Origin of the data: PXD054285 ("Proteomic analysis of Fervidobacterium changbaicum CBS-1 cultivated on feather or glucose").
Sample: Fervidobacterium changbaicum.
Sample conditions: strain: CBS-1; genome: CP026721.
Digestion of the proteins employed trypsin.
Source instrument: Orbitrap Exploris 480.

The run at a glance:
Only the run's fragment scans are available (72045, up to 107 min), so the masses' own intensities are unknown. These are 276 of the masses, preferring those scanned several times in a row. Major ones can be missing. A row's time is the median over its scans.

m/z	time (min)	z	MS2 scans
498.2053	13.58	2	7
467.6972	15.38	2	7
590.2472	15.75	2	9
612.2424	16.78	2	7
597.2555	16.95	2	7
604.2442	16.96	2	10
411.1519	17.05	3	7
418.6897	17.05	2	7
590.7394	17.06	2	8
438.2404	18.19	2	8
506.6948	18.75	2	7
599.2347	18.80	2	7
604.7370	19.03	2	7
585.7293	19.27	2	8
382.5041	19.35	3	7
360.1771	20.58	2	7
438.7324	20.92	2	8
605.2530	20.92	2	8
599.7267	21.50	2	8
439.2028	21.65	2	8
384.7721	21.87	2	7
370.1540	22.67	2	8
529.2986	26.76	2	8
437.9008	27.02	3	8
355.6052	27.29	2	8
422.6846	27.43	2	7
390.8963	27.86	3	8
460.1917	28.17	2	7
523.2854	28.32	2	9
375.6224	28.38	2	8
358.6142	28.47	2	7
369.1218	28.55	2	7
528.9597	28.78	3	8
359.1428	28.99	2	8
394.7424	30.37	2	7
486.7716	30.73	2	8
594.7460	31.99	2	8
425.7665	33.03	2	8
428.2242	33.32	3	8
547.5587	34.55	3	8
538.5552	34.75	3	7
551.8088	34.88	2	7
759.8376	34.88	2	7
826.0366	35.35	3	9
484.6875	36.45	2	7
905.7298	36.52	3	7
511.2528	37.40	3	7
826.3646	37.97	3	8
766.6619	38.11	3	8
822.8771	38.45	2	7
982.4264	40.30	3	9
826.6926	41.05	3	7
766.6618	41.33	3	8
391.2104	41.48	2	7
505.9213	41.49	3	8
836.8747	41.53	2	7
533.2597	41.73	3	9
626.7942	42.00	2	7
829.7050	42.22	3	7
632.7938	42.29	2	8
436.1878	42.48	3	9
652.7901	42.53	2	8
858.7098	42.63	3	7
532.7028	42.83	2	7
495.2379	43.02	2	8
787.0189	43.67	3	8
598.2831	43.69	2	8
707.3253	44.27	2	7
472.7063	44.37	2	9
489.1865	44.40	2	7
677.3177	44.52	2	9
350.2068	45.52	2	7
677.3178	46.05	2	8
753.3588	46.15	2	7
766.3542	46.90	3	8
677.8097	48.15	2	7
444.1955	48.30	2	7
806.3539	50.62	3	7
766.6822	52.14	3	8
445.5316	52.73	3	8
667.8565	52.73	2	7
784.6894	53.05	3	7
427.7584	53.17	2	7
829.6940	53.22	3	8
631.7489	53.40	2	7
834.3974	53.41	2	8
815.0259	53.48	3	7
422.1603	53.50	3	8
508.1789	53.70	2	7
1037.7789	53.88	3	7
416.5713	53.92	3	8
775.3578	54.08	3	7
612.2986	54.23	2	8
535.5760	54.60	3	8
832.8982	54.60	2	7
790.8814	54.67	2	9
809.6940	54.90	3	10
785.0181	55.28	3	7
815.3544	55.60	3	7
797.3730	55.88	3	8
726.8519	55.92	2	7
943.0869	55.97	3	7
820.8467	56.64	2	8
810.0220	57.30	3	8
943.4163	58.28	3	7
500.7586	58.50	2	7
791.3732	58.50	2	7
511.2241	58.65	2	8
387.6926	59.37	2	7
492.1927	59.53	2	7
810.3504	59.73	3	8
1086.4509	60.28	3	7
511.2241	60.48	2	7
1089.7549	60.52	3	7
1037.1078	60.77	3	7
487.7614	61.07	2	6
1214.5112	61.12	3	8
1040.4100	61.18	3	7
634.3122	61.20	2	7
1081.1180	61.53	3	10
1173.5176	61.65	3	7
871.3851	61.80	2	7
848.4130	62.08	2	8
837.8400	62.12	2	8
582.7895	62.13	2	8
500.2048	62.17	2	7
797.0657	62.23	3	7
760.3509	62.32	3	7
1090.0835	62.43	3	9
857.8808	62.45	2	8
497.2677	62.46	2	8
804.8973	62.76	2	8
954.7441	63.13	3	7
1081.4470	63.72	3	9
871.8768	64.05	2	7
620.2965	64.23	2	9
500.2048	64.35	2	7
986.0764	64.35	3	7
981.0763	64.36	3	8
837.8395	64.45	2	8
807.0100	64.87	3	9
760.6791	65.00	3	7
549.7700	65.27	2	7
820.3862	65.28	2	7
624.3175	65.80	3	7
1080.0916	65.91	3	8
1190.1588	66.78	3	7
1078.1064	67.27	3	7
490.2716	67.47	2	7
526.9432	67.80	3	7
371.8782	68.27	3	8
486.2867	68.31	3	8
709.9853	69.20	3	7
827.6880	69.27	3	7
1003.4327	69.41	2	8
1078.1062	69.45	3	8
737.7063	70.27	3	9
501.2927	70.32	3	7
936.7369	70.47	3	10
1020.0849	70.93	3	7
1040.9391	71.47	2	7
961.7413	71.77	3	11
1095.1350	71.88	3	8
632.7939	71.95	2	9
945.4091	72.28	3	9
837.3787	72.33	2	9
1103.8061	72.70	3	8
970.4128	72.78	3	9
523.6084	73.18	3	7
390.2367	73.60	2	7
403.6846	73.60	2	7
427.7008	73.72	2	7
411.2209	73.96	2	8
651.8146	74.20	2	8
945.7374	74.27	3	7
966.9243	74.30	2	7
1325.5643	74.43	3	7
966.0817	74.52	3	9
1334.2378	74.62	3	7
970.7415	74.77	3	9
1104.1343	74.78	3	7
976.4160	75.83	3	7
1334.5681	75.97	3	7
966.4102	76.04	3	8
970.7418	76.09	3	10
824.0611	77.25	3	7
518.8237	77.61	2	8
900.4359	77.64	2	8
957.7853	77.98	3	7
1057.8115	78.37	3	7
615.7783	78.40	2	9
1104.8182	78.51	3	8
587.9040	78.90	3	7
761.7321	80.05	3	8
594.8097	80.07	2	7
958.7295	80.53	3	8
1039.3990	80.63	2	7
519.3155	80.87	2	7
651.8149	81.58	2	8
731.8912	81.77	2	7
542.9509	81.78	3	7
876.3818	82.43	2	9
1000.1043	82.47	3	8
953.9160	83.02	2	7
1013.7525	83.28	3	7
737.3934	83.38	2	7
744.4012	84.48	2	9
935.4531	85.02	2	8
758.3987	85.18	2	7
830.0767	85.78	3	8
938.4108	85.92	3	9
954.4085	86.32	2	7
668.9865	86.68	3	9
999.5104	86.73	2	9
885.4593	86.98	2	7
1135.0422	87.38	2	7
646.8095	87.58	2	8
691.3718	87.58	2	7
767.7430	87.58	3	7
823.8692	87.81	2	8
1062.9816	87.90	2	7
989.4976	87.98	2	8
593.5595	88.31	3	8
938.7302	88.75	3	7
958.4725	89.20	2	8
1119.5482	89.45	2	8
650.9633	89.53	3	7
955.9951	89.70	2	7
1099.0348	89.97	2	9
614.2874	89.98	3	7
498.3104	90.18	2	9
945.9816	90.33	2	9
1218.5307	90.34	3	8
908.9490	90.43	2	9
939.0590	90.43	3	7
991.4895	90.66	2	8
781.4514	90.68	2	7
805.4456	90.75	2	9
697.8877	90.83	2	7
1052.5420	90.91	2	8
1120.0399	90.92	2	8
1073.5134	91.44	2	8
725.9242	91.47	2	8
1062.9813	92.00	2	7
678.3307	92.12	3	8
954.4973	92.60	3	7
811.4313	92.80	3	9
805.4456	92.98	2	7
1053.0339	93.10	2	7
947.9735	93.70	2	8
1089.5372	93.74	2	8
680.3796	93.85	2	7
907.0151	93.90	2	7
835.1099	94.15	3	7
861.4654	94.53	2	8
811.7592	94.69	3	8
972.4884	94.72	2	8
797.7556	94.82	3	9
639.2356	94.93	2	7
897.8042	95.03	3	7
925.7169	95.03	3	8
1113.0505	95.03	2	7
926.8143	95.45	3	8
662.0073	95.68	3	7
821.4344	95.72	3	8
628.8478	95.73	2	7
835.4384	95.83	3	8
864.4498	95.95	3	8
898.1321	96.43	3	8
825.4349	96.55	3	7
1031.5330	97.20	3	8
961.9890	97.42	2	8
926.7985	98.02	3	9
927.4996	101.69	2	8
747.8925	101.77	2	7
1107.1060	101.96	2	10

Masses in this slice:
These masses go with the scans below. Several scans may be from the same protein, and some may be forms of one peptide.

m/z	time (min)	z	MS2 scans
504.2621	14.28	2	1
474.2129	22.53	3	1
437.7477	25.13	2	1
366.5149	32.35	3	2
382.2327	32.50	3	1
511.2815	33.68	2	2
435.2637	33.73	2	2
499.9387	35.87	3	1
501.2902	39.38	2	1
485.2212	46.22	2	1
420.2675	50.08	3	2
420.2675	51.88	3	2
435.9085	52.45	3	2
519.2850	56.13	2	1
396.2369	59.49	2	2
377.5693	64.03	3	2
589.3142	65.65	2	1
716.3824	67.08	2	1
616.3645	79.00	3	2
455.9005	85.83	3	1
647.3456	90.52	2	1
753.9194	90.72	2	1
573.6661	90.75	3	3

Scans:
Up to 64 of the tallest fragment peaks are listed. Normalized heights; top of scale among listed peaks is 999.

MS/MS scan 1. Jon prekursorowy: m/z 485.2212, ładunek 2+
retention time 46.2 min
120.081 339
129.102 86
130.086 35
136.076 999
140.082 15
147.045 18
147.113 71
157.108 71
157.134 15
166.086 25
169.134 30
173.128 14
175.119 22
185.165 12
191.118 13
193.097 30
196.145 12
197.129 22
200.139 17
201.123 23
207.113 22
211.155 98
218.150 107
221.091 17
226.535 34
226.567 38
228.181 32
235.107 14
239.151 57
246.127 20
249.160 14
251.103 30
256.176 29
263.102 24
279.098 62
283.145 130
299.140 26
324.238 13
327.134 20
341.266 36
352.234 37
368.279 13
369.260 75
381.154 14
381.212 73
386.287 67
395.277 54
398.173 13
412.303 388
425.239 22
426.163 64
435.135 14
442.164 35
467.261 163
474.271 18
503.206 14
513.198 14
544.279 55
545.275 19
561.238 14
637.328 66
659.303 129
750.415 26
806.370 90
Top hit: YFDYYAK
Reliability: confident
Not ruled out: -
Source protein: ABC transporter ATP-binding protein (CBS1_04310, A0ABX5QRD8)
Marked peaks:
immonium Y	136.076
immonium F	120.081
a2	283.145
y5	659.303
y2	218.150
y6	806.370
y1-H2O	129.102
y3	381.212
y1	147.113
b3	426.163
int DY	279.098
y4	544.279
y1-NH3	130.086
int DYY	442.164
int DY-CO	251.103
int YY-CO	299.140
int FD	263.102
y2-NH3	201.123
int YA-CO	207.113
int YY	327.134
y2-H2O	200.139
int YA	235.107
int DYYA	513.198
a3	398.173

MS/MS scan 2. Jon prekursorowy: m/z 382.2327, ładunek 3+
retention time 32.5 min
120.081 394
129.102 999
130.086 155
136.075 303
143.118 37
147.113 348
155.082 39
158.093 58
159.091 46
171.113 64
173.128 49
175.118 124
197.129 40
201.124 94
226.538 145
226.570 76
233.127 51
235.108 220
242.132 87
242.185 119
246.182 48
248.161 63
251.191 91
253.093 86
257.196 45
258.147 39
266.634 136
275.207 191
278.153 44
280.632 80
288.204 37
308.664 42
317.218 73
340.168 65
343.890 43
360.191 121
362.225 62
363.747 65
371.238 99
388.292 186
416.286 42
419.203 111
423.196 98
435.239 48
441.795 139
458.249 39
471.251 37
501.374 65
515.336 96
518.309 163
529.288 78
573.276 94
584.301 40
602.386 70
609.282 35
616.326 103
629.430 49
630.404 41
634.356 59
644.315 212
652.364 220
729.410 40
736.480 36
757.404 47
Top hit: DFRPGAIIKK
Reliability: confident
Not ruled out: -
Source protein: S-adenosylmethionine synthase (metK, A0ABX5QPY5)
Marked peaks:
y1-H2O	129.102
immonium F	120.081
y1	147.113
a2	235.108
b6	644.315
y2	275.207
y3	388.292
y1-NH3	130.086
y8²⁺	441.795
b3	419.203
y9²⁺	515.336
b5	573.276
y4²⁺	251.191
y4	501.374
y7²⁺	363.747
y6	629.430
b7	757.404
y2-H2O	257.196
y9³⁺	343.890
int FRPG	458.249

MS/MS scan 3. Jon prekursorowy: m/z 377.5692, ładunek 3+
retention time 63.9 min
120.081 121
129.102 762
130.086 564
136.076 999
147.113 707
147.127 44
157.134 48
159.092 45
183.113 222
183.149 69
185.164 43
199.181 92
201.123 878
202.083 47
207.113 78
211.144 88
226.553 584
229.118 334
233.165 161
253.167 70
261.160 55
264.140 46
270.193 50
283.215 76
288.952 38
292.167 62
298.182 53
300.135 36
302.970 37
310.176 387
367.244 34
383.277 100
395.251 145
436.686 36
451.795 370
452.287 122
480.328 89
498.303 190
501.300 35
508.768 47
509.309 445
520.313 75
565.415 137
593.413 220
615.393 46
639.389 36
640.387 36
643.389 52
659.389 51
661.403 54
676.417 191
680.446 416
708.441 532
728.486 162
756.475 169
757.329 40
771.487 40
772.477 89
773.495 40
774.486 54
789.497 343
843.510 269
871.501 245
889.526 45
Top hit: LDLLRPIYK
Reliability: confident
Not ruled out: -
Source protein: S-adenosylmethionine synthase (metK, A0ABX5QPY5)
Marked peaks:
immonium Y	136.076
a2	201.123
y1-H2O	129.102
y1	147.113
y1-NH3	130.086
b6	708.441
y8²⁺	509.309
a6	680.446
y2	310.176
y7²⁺	451.795
y6	789.497
b2	229.118
y5	676.417
int DLLR	498.303
y6²⁺	395.251
int LLR	383.277
int LLRP	480.328
y6-NH3	772.477
int PI	211.144
y4	520.313
int PI-CO	183.149
y2-H2O	292.167
y5-NH3	659.389
int LR	270.193
int LRP	367.244

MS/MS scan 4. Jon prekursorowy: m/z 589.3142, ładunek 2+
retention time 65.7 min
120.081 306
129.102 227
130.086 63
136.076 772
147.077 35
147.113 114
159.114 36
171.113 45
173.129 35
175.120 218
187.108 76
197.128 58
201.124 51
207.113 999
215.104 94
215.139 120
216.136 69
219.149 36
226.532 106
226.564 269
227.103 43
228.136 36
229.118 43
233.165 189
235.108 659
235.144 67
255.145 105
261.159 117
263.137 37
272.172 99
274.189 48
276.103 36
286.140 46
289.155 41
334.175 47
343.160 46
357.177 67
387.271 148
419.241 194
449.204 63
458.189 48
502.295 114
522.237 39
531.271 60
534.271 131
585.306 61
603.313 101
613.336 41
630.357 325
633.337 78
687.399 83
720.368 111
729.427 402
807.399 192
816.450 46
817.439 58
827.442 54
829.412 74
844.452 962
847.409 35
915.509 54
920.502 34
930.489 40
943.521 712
Top hit: AYVDVQDIVR
Reliability: confident
Not ruled out: -
Source protein: S-adenosylmethionine synthase (metK, A0ABX5QPY5)
Marked peaks:
a2	207.113
y7	844.452
immonium Y	136.076
y8	943.521
b2	235.108
y6	729.427
y5	630.357
y1	175.120
y3	387.271
y4	502.295
int VD	215.104
int VD-CO	187.108
int YV-CO	235.144
int QDI	357.177
b4	449.204
int DI-CO	201.124
int DVQD	458.189
y2	274.189
b3	334.175
int DVQ	343.160
int DI	229.118
y5-NH3	613.336
int YV	263.137
int VQ	228.136
Another precursor seems to contribute: ELSKYPEISSVDFPR/3 at m/z 589.64, with y2 272.172, y3 419.241, y4 534.271, y5 633.337, y6 720.368, y7 807.399

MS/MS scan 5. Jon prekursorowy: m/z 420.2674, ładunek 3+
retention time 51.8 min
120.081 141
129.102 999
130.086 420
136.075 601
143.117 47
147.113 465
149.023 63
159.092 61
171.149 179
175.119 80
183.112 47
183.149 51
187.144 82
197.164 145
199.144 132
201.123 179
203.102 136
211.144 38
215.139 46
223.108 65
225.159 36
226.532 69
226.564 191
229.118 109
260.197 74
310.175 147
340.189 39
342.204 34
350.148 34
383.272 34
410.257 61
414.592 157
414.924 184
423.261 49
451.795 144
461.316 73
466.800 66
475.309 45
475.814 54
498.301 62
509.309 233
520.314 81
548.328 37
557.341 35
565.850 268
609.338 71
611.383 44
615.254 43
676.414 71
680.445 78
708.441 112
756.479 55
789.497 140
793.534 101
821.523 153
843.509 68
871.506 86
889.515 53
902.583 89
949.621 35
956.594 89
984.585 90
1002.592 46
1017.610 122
Against scan 3, the neutral mass is about 128.09 Da heavier. The peaks in common include that scan's y1, y2, y4, y5, y6, y7²⁺ and y8²⁺.
Top hit: KLDLLRPIYK
Reliability: confident
Not ruled out: -
Source protein: S-adenosylmethionine synthase (metK, A0ABX5QPY5)
Marked peaks:
y1-H2O	129.102
immonium Y	136.075
y1	147.113
y1-NH3	130.086
y9²⁺	565.850
y8²⁺	509.309
parent-NH3³⁺ iso1	414.924
int LD-CO	201.123
parent-NH3³⁺	414.592
y2	310.175
y7²⁺	451.795
y6	789.497
y8	1017.610
int LD	229.118
y7	902.583
y4	520.314
y5	676.414
b8-NH3²⁺	466.800
int DLLR	498.301
b7-NH3²⁺	410.257
b8²⁺ iso1	475.814
int PI-CO	183.149
y3	423.261
b8²⁺	475.309
b3-NH3	340.189
int PI	211.144
b9-NH3²⁺	548.328
b2-NH3	225.159
y9-NH3²⁺	557.341
b8	949.621
int LDL	342.204

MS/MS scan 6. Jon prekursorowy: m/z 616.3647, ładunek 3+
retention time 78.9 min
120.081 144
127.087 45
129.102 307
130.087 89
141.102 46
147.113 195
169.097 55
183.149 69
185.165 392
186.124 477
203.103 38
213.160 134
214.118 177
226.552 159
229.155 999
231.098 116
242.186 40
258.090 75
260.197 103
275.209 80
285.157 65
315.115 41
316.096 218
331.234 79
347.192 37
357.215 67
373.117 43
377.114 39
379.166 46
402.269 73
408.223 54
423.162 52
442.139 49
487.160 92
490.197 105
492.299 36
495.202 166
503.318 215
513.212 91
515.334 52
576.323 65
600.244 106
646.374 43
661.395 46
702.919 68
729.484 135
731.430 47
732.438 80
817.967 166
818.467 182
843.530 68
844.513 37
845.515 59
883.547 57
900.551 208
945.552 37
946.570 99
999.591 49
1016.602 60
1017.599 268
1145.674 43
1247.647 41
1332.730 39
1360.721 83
Against scan 2, this peptide measures about 702.40 Da heavier. Shared peaks include that scan's y1, y2 and y9²⁺.
Top hit: VITELFDFRPGAIIKK
Reliability: probable
Not ruled out: -
Source protein: S-adenosylmethionine synthase (metK, A0ABX5QPY5)
Marked peaks:
a2	185.165
y1-H2O	129.102
y1	147.113
y14²⁺ iso1	818.467
y14²⁺	817.967
immonium F	120.081
b2	213.160
y1-NH3	130.087
y2	275.209
y12²⁺	702.919
y9²⁺	515.334
y11²⁺	646.374
Another precursor seems to contribute: EGM(ox)GNIITAALK/2 at m/z 617.33, with y2 260.197, y3 331.234, y4 402.269, y5 503.318, y7 729.484, y8 843.530, y9 900.551

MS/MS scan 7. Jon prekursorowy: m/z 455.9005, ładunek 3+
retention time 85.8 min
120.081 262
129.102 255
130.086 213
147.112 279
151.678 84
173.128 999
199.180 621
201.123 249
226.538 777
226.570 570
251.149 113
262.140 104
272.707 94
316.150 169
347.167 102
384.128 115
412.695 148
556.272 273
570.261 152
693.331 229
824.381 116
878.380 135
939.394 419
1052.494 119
Top hit: ILSLDMHFFDK
Reliability: confident
Not ruled out: -
Source protein: ABC transporter ATP-binding protein (CBS1_04310, A0ABX5QRD8)
Marked peaks:
int LS-CO	173.128
a2	199.180
y7	939.394
y1	147.112
y4	556.272
immonium F	120.081
y1-H2O	129.102
int LS	201.123
y5	693.331
y1-NH3	130.086
int SLD	316.150
y9²⁺	570.261
y6²⁺	412.695
y8	1052.494
y6	824.381
y2	262.140
y5²⁺	347.167

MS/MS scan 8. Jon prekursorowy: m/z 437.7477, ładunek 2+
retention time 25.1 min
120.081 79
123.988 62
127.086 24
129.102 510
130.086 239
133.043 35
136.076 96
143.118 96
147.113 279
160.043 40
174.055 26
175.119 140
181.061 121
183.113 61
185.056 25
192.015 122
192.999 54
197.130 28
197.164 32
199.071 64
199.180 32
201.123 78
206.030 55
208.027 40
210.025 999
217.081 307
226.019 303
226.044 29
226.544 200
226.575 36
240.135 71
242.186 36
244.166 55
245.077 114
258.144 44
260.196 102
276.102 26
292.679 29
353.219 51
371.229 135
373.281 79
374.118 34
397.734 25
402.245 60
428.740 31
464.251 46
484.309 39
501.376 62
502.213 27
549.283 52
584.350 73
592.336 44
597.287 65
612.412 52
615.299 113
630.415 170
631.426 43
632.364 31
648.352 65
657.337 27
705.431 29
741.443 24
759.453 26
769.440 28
Top hit: DEEKLLK
Reliability: confident
Not ruled out: -
Source protein: S-adenosylmethionine synthase (metK, A0ABX5QPY5)
Marked peaks:
y1-H2O	129.102
a2	217.081
y1	147.113
y1-NH3	130.086
y5	630.415
y6-H2O²⁺	371.229
b2	245.077
b5	615.299
y2	260.196
y3	373.281
b5-H2O	597.287
y4	501.376
y5-H2O	612.412
int EKLL	484.309
y2-H2O	242.186
b3	374.118
parent-H2O²⁺	428.740
b4	502.213
y6	759.453
y6-H2O	741.443

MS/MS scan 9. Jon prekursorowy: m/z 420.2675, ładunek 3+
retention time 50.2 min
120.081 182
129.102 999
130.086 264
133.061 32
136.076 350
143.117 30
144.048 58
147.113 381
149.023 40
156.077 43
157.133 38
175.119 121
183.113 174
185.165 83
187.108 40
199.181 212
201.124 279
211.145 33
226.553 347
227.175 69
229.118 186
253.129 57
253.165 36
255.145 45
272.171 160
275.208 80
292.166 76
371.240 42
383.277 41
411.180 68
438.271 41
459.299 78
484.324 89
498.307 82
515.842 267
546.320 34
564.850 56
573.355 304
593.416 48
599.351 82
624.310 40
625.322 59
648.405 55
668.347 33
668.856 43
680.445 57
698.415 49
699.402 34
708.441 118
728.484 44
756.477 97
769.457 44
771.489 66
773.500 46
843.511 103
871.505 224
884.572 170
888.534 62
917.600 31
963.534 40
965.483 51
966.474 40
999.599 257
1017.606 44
Compared with scan 3, this peptide measures about 128.09 Da heavier. Recurring here: that scan's b2, b6 and y1. Moved by the same mass, divided by the ion's charge: scan 3's y2 to 438.271 (y3 here), y4 to 648.405 (y5 here), y6 to 917.600 (y7 here), y6²⁺ to 459.299 (y7²⁺ here), y7²⁺ to 515.842 (y8²⁺ here).
Top hit: LDLLRPIYKK
Reliability: confident
Not ruled out: -
Source protein: S-adenosylmethionine synthase (metK, A0ABX5QPY5)
Marked peaks:
y1-H2O	129.102
y1	147.113
immonium Y	136.076
y9²⁺	573.355
a2	201.124
y8²⁺	515.842
y1-NH3	130.086
b2	229.118
b6	708.441
int DLLR	498.307
y2	275.208
y7²⁺	459.299
a6	680.445
y5	648.405
int LLR	383.277
y3	438.271
y7	917.600

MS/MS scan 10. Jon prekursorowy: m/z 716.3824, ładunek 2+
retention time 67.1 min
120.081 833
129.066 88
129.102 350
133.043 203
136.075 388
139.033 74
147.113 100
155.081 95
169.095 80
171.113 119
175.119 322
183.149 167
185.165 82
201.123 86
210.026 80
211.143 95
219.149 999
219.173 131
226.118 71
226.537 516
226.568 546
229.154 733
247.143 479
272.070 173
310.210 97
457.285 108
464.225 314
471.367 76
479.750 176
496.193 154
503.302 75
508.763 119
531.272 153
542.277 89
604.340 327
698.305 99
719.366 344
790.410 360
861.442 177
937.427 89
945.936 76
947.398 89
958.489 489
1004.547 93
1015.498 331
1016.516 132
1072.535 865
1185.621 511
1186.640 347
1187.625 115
Top hit: FVLGGPAADTGLTGR
Reliability: confident
Not ruled out: -
Source protein: S-adenosylmethionine synthase (metK, A0ABX5QPY5)
Marked peaks:
a2	219.149
y12	1072.535
immonium F	120.081
y13	1185.621
y10	958.489
b2	247.143
y8	790.410
y7	719.366
y6	604.340
y1	175.119
y9	861.442
y10²⁺	479.750
int LG	171.113
int GP	155.081
int PA	169.095
int GPA	226.118

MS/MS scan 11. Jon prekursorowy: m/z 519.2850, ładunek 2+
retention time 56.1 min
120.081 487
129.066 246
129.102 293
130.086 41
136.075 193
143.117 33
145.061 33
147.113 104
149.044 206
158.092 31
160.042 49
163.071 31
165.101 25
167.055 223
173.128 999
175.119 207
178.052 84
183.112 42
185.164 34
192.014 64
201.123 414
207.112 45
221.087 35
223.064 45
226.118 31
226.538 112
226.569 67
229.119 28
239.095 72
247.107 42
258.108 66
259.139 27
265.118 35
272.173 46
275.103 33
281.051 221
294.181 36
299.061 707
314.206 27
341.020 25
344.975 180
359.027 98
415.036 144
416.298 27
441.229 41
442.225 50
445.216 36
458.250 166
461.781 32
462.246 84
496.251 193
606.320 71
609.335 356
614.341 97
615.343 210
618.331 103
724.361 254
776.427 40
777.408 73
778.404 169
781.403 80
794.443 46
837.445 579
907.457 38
Top hit: TVLDIGYTR
Reliability: confident
Not ruled out: -
Source protein: S-adenosylmethionine synthase (metK, A0ABX5QPY5)
Marked peaks:
a2	173.128
y7	837.445
b2	201.123
y5	609.335
y6	724.361
y1	175.119
y4	496.251
immonium Y	136.075
b2-H2O	183.112
y1-NH3	158.092
y2-NH3	259.139
b3	314.206
Another precursor seems to contribute: GAEYGVPWR/2 at m/z 517.76, with b2 129.066, b3 258.108, y3 458.250, y5 614.341, y6 777.408

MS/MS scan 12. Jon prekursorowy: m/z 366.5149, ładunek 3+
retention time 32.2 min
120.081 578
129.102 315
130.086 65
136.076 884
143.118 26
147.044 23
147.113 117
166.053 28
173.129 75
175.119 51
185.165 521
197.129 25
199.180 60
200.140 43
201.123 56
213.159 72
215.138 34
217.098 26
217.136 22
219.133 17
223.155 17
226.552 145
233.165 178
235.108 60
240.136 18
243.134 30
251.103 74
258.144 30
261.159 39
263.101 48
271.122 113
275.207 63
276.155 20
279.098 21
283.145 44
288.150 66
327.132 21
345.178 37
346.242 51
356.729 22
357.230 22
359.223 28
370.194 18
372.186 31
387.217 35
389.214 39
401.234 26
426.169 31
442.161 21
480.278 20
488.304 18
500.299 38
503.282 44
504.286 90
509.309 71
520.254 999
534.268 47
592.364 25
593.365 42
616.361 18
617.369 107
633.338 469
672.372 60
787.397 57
Against scan 1, the neutral mass is about 128.10 Da heavier. The peaks in common include that scan's b3 and y1. Shifted by that mass: scan 1's y2 to 346.242 (y3 here), y3 to 509.309 (y4 here), y4 to 672.372 (y5 here), y5 to 787.397 (y6 here).
Top hit: YFDYYAKK
Reliability: confident
Not ruled out: -
Source protein: ABC transporter ATP-binding protein (CBS1_04310, A0ABX5QRD8)
Marked peaks:
immonium Y	136.076
immonium F	120.081
y1-H2O	129.102
y1	147.113
y4	509.309
y1-NH3	130.086
y2	275.207
y5	672.372
y6	787.397
y3	346.242
a2	283.145
b3	426.169
int DYY	442.161

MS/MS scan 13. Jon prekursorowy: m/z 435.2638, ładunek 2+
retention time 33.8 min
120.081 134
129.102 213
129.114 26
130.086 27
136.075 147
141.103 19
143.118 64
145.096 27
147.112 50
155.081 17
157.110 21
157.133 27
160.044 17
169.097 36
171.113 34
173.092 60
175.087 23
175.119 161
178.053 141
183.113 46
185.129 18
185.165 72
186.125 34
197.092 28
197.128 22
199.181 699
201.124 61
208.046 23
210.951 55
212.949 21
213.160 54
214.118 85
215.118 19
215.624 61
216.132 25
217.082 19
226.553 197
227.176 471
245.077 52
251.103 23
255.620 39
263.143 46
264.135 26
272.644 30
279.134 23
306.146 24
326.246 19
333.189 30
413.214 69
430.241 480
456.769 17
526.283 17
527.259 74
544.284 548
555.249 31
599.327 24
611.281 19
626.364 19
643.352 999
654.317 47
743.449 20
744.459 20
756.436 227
Top hit: ILVNPTGR
Reliability: confident
Not ruled out: -
Source protein: S-adenosylmethionine synthase (metK, A0ABX5QPY5)
Marked peaks:
y6	643.352
a2	199.181
y5	544.284
y4	430.241
b2	227.176
y7	756.436
y1	175.119
int VN	214.118
y5-NH3	527.259
int LV-CO	185.165
y4-NH3	413.214
y4²⁺	215.624
int LV	213.160
int VN-CO	186.125
y5²⁺	272.644
y3	333.189
y5-NH3²⁺	264.135
immonium R	129.114
y1-H2O	157.110
b3	326.246

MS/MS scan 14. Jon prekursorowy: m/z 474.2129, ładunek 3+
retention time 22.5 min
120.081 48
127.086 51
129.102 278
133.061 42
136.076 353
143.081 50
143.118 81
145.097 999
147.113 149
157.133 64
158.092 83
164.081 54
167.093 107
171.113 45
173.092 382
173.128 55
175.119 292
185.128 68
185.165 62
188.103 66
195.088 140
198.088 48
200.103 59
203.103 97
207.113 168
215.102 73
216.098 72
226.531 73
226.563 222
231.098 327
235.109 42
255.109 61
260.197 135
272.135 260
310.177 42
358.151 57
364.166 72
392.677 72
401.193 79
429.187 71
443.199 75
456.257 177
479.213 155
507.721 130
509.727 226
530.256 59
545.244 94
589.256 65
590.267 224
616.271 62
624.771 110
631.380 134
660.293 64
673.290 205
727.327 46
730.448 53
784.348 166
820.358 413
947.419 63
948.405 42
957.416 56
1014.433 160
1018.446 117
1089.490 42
Top hit: TAAYGHFGRNDPD
Reliability: confident
Not ruled out: -
Source protein: S-adenosylmethionine synthase (metK, A0ABX5QPY5)
Marked peaks:
a2	145.097
y7	820.358
b2	173.092
immonium Y	136.076
y2	231.098
y6	673.290
int AY-CO	207.113
y9	1014.433
y8²⁺	479.213
int GH	195.088
y9²⁺	507.721
y11²⁺	624.771
int GH-CO	167.093
int GRND	443.199
int AYGH	429.187
y10²⁺	589.256
y12²⁺	660.293
y5	616.271
int YGH	358.151
y8	957.416
int AA	143.081
immonium F	120.081
int AY	235.109

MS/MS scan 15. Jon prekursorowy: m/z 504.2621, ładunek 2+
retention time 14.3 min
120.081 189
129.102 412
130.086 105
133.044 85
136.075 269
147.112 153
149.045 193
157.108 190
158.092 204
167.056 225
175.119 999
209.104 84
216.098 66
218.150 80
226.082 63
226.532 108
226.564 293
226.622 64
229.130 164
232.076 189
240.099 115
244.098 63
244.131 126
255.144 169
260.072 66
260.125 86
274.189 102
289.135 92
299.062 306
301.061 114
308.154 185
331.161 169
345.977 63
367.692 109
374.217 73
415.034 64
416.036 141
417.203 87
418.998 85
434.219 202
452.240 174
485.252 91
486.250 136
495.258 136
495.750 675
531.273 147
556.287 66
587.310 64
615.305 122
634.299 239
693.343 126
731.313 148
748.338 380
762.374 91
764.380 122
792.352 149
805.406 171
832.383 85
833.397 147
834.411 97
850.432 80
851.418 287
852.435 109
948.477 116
Top hit: RSAHYFAR
Reliability: confident
Not ruled out: -
Source protein: S-adenosylmethionine synthase (metK, A0ABX5QPY5)
Marked peaks:
y1	175.119
parent-NH3²⁺	495.750
y7	851.418
immonium Y	136.075
y1-NH3	158.092
b4-H2O	434.219
y1-H2O	157.108
immonium F	120.081
b5²⁺	308.154
b4	452.240
a7	805.406
y2-NH3	229.130
b7	833.397
parent-H2O²⁺	495.258
y5	693.343
y6	764.380
b5	615.305
b6	762.374
b7²⁺	417.203
int AH	209.104
y4	556.287
b4²⁺	226.622

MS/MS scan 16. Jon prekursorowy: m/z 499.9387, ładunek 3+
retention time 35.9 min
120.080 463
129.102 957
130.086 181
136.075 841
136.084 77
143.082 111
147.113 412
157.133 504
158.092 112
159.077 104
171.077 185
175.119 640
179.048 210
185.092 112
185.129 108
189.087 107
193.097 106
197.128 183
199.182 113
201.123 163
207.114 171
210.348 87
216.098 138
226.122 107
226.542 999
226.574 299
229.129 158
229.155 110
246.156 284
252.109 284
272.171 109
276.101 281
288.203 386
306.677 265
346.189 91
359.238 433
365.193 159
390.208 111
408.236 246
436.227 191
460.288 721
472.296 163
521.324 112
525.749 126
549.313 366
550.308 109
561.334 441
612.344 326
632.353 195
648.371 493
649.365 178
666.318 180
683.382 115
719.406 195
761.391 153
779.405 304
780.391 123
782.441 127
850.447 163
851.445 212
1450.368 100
Top hit: ALNHITEAATTLSR
Reliability: probable
Not ruled out: -
Marked peaks:
y1	175.119
a2	157.133
y6	648.371
b5	549.313
b7	779.405
a4	408.236
y7	719.406
b6-H2O	632.353
b4	436.227
b8	850.447
int LNH	365.193
b7-H2O	761.391
y1-NH3	158.092
b7²⁺	390.208
b2	185.129

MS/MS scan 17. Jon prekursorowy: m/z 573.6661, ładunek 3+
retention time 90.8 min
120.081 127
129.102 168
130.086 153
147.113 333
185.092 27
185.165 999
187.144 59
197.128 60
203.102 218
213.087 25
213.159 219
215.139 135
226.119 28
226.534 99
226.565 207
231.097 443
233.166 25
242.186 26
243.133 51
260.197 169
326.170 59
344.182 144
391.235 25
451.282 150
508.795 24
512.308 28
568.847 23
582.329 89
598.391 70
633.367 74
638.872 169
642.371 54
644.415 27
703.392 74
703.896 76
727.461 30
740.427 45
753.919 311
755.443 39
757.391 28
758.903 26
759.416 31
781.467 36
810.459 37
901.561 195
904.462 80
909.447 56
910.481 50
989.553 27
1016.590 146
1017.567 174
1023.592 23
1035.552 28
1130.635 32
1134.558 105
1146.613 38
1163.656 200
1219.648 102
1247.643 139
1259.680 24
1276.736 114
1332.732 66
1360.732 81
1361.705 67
Compared with scan 6, the neutral mass is about 128.10 Da lighter. The peaks in common include scan 6's b2 and y1. Shifted by that mass, divided by the ion's charge: that scan's y9²⁺ to 451.282 (y8²⁺ here), y11²⁺ to 582.329 (y10²⁺ here), y12²⁺ to 638.872 (y11²⁺ here), y14²⁺ to 753.919 (y13²⁺ here).
Top hit: VITELFDFRPGAIIK
Reliability: confident
Not ruled out: -
Source protein: S-adenosylmethionine synthase (metK, A0ABX5QPY5)
Marked peaks:
a2	185.165
int TE	231.097
y1	147.113
y13²⁺	753.919
b2	213.159
int TE-CO	203.102
y10	1163.656
y8	901.561
y2	260.197
y11²⁺	638.872
y1-H2O	129.102
y1-NH3	130.086
y8²⁺	451.282
y9	1016.590
int ITE	344.182
int IT	215.139
immonium F	120.081
y11	1276.736
y10²⁺	582.329
y6	598.391
int IT-H2O	197.128
y3²⁺	187.144
int ITE-H2O	326.170
int EL	243.133
y14²⁺	810.459
int PGA	226.119
y2-H2O	242.186
int TE-H2O	213.087
y9²⁺	508.795

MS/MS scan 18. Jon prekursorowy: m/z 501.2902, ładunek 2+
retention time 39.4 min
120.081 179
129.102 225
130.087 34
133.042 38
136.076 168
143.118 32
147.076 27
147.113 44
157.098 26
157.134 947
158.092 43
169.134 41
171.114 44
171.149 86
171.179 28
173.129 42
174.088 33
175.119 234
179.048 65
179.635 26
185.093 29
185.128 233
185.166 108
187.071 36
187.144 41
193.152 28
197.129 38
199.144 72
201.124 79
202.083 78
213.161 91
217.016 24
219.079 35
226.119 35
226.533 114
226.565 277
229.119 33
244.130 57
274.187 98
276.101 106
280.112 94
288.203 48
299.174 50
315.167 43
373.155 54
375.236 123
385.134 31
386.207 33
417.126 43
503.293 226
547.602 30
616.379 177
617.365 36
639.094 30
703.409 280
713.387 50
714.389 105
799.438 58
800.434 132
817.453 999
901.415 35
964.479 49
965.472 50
Top hit: AINSLQSIR
Reliability: confident
Not ruled out: -
Source protein: ABC transporter ATP-binding protein (CBS1_04310, A0ABX5QRD8)
Marked peaks:
y7	817.453
a2	157.134
y6	703.409
y1	175.119
b2	185.128
y4	503.293
y5	616.379
y7-NH3	800.434
y3	375.236
int SL	201.124
int NS	202.083
y7-H2O	799.438
b3	299.174
y2	288.203
y1-NH3	158.092
int INS	315.167
int SL-CO	173.129
b4	386.207
int NS-CO	174.088

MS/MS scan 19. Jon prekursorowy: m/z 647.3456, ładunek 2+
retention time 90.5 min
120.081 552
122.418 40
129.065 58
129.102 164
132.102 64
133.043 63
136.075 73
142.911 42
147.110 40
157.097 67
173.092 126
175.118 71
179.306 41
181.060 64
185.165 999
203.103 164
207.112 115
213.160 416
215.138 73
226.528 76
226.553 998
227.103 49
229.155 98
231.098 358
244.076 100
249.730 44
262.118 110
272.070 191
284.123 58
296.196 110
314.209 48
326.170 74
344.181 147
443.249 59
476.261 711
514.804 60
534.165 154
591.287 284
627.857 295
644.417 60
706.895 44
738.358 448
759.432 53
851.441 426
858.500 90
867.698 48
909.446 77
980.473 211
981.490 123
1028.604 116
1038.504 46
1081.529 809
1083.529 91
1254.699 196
Relative to scan 17, this peptide measures about 425.30 Da lighter. Recurring here: that scan's b2. Moved by the same mass: that scan's y6 to 173.092 (y2 here), y8 to 476.261 (y4 here), y9 to 591.287 (y5 here), y10 to 738.358 (y6 here), y11 to 851.441 (y7 here).
Top hit: VITELFDFRPG
Reliability: confident
Not ruled out: -
Source protein: S-adenosylmethionine synthase (metK, A0ABX5QPY5)
Marked peaks:
a2	185.165
y9	1081.529
y4	476.261
immonium F	120.081
y6	738.358
y7	851.441
b2	213.160
int TE	231.098
y5	591.287
y8	980.473
int TE-CO	203.103
int ITE	344.181
y2	173.092
b3-H2O	296.196
int ITE-H2O	326.170
int IT	215.138
b4	443.249
b3	314.209

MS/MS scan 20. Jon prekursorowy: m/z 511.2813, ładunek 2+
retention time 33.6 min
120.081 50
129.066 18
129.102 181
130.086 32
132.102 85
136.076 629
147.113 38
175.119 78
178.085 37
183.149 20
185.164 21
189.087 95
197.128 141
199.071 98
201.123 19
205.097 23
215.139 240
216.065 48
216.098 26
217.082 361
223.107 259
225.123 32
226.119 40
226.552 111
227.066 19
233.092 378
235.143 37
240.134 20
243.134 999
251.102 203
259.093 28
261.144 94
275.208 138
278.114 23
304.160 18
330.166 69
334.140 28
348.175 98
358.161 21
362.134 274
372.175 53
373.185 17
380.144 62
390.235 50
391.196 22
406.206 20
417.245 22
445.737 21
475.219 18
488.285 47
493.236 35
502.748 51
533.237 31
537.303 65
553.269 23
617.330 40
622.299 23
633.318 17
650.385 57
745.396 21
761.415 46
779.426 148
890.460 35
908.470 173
Top hit: IEELFDKK
Reliability: confident
Not ruled out: -
Source protein: ABC transporter ATP-binding protein (CBS1_04310, A0ABX5QRD8)
Marked peaks:
b2	243.134
a2	215.139
y1-H2O	129.102
y7	908.470
y6	779.426
y2	275.208
y4	537.303
y5	650.385
b3	372.175
immonium F	120.081
y3	390.235
y6-H2O	761.415
y1	147.113
y7-H2O	890.460
y1-NH3	130.086
b2-H2O	225.123
int FDK	391.196
y7-H2O²⁺	445.737

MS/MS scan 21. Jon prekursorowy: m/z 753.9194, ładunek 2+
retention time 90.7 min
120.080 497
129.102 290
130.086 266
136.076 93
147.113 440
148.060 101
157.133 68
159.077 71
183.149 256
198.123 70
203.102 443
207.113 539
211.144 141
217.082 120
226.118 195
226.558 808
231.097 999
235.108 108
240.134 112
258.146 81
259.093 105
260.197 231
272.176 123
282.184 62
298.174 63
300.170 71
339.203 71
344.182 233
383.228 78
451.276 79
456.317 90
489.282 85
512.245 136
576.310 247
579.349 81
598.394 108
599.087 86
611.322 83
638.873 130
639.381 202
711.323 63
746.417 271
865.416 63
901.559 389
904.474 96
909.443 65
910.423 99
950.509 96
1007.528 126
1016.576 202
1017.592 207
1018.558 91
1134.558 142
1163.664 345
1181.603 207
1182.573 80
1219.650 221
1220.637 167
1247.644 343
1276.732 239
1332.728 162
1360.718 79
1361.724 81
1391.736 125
Against scan 17, the neutral mass is about 212.15 Da lighter. Recurring here: that scan's y2, y6, y8, y8²⁺, y9, y10, y11 and y11²⁺.
Top hit: TELFDFRPGAIIK
Reliability: confident
Not ruled out: -
Source protein: S-adenosylmethionine synthase (metK, A0ABX5QPY5)
Marked peaks:
b2	231.097
immonium F	120.080
a2	203.102
y1	147.113
y8	901.559
y10	1163.664
b11	1247.644
y1-H2O	129.102
y1-NH3	130.086
y11	1276.732
b3	344.182
y2	260.197
a11	1219.650
y9	1016.576
int PGA	226.118
a12	1332.728
b10	1134.558
y11²⁺	638.873
y6	598.394
b12 iso1	1361.724
y8²⁺	451.276
b12	1360.718
int PGAI	339.203
b7	909.443

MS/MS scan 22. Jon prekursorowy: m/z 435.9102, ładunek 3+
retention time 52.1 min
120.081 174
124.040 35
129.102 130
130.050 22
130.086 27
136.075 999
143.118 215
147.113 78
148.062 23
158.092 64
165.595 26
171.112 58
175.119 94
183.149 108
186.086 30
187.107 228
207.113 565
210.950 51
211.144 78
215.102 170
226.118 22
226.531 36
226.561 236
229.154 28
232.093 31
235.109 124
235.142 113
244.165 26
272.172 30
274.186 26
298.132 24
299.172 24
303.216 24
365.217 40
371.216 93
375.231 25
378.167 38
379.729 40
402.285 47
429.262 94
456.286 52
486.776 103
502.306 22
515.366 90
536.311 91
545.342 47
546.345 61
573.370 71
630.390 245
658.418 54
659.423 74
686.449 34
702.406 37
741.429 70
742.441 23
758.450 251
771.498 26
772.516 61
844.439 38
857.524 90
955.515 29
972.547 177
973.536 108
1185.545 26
Relative to scan 4, this peptide measures about 128.09 Da heavier. Recurring here: that scan's b2. Moved by the same mass: scan 4's y1 to 303.216 (y2 here), y2 to 402.285 (y3 here), y3 to 515.366 (y4 here), y4 to 630.390 (y5 here), y5 to 758.450 (y6 here).
Top hit: AYVDVQDIVRK
Reliability: confident
Not ruled out: -
Source protein: S-adenosylmethionine synthase (metK, A0ABX5QPY5)
Marked peaks:
immonium Y	136.075
a2	207.113
y6	758.450
y5	630.390
int VD-CO	187.107
y8	972.547
int VD	215.102
y1-H2O	129.102
b2	235.109
y8²⁺	486.776
y7²⁺	429.262
y6-NH3²⁺	371.216
y9²⁺	536.311
y4	515.366
y7	857.524
y1	147.113
y6-NH3	741.429
y3	402.285
y6²⁺	379.729
int YVD	378.167
y8-NH3	955.515
y1-NH3	130.086
y2	303.216

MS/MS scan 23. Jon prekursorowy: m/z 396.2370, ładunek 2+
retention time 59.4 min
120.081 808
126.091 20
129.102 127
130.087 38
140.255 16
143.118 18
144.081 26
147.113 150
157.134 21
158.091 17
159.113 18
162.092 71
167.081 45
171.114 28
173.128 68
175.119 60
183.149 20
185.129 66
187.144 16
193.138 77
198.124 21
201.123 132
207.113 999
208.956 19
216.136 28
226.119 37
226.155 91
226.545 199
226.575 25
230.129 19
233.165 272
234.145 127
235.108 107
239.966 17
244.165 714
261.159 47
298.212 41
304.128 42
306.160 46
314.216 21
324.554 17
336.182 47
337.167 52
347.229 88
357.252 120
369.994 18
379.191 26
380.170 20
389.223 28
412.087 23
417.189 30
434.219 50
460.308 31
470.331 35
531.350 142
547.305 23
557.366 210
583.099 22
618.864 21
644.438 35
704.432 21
Top hit: SFSILPK
Reliability: confident
Not ruled out: -
Source protein: ABC transporter ATP-binding protein (CBS1_04310, A0ABX5QRD8)
Marked peaks:
a2	207.113
immonium F	120.081
y2	244.165
y5	557.366
y1	147.113
int SI	201.123
y1-H2O	129.102
y3	357.252
b2	235.108
y2-H2O	226.155
int SI-CO	173.128
b3-H2O	304.128
y1-NH3	130.087
y4	470.331
y6	704.432

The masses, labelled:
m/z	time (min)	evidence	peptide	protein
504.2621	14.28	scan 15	RSAHYFAR	metK
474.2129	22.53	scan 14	TAAYGHFGRNDPD	metK
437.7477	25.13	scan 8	DEEKLLK	metK
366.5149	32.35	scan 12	YFDYYAKK	ABC transporter ATP-binding protein (A0ABX5QRD8)
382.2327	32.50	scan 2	DFRPGAIIKK	metK
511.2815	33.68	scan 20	IEELFDKK	ABC transporter ATP-binding protein (A0ABX5QRD8)
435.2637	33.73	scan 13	ILVNPTGR	metK
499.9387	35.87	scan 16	ALNHITEAATTLSR	-
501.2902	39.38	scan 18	AINSLQSIR	ABC transporter ATP-binding protein (A0ABX5QRD8)
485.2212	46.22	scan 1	YFDYYAK	ABC transporter ATP-binding protein (A0ABX5QRD8)
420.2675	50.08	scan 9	LDLLRPIYKK	metK
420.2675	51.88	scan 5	KLDLLRPIYK	metK
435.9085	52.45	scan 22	AYVDVQDIVRK	metK
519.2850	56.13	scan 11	TVLDIGYTR	metK
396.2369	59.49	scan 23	SFSILPK	ABC transporter ATP-binding protein (A0ABX5QRD8)
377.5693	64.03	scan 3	LDLLRPIYK	metK
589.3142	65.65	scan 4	AYVDVQDIVR	metK
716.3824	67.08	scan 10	FVLGGPAADTGLTGR	metK
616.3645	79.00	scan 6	VITELFDFRPGAIIKK	metK
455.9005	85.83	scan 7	ILSLDMHFFDK	ABC transporter ATP-binding protein (A0ABX5QRD8)
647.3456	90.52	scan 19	VITELFDFRPG	metK
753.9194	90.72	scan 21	TELFDFRPGAIIK	metK
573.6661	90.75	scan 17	VITELFDFRPGAIIK	metK

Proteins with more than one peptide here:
- Scans 1, 7, 12, 18, 20 and 23: 6 peptides of ABC transporter ATP-binding protein (CBS1_04310, A0ABX5QRD8). These scans cover residues 37-45, 81-88, 94-104 and 206-220 of its 574 residues.
- Scans 2, 3, 4, 5, 6, 8, 9, 10, 11, 13, 14, 15, 17, 19, 21 and 22: 16 peptides of S-adenosylmethionine synthase (metK, A0ABX5QPY5). These scans cover residues 60-79, 234-256, 284-291 and 333-378 of its 396 residues.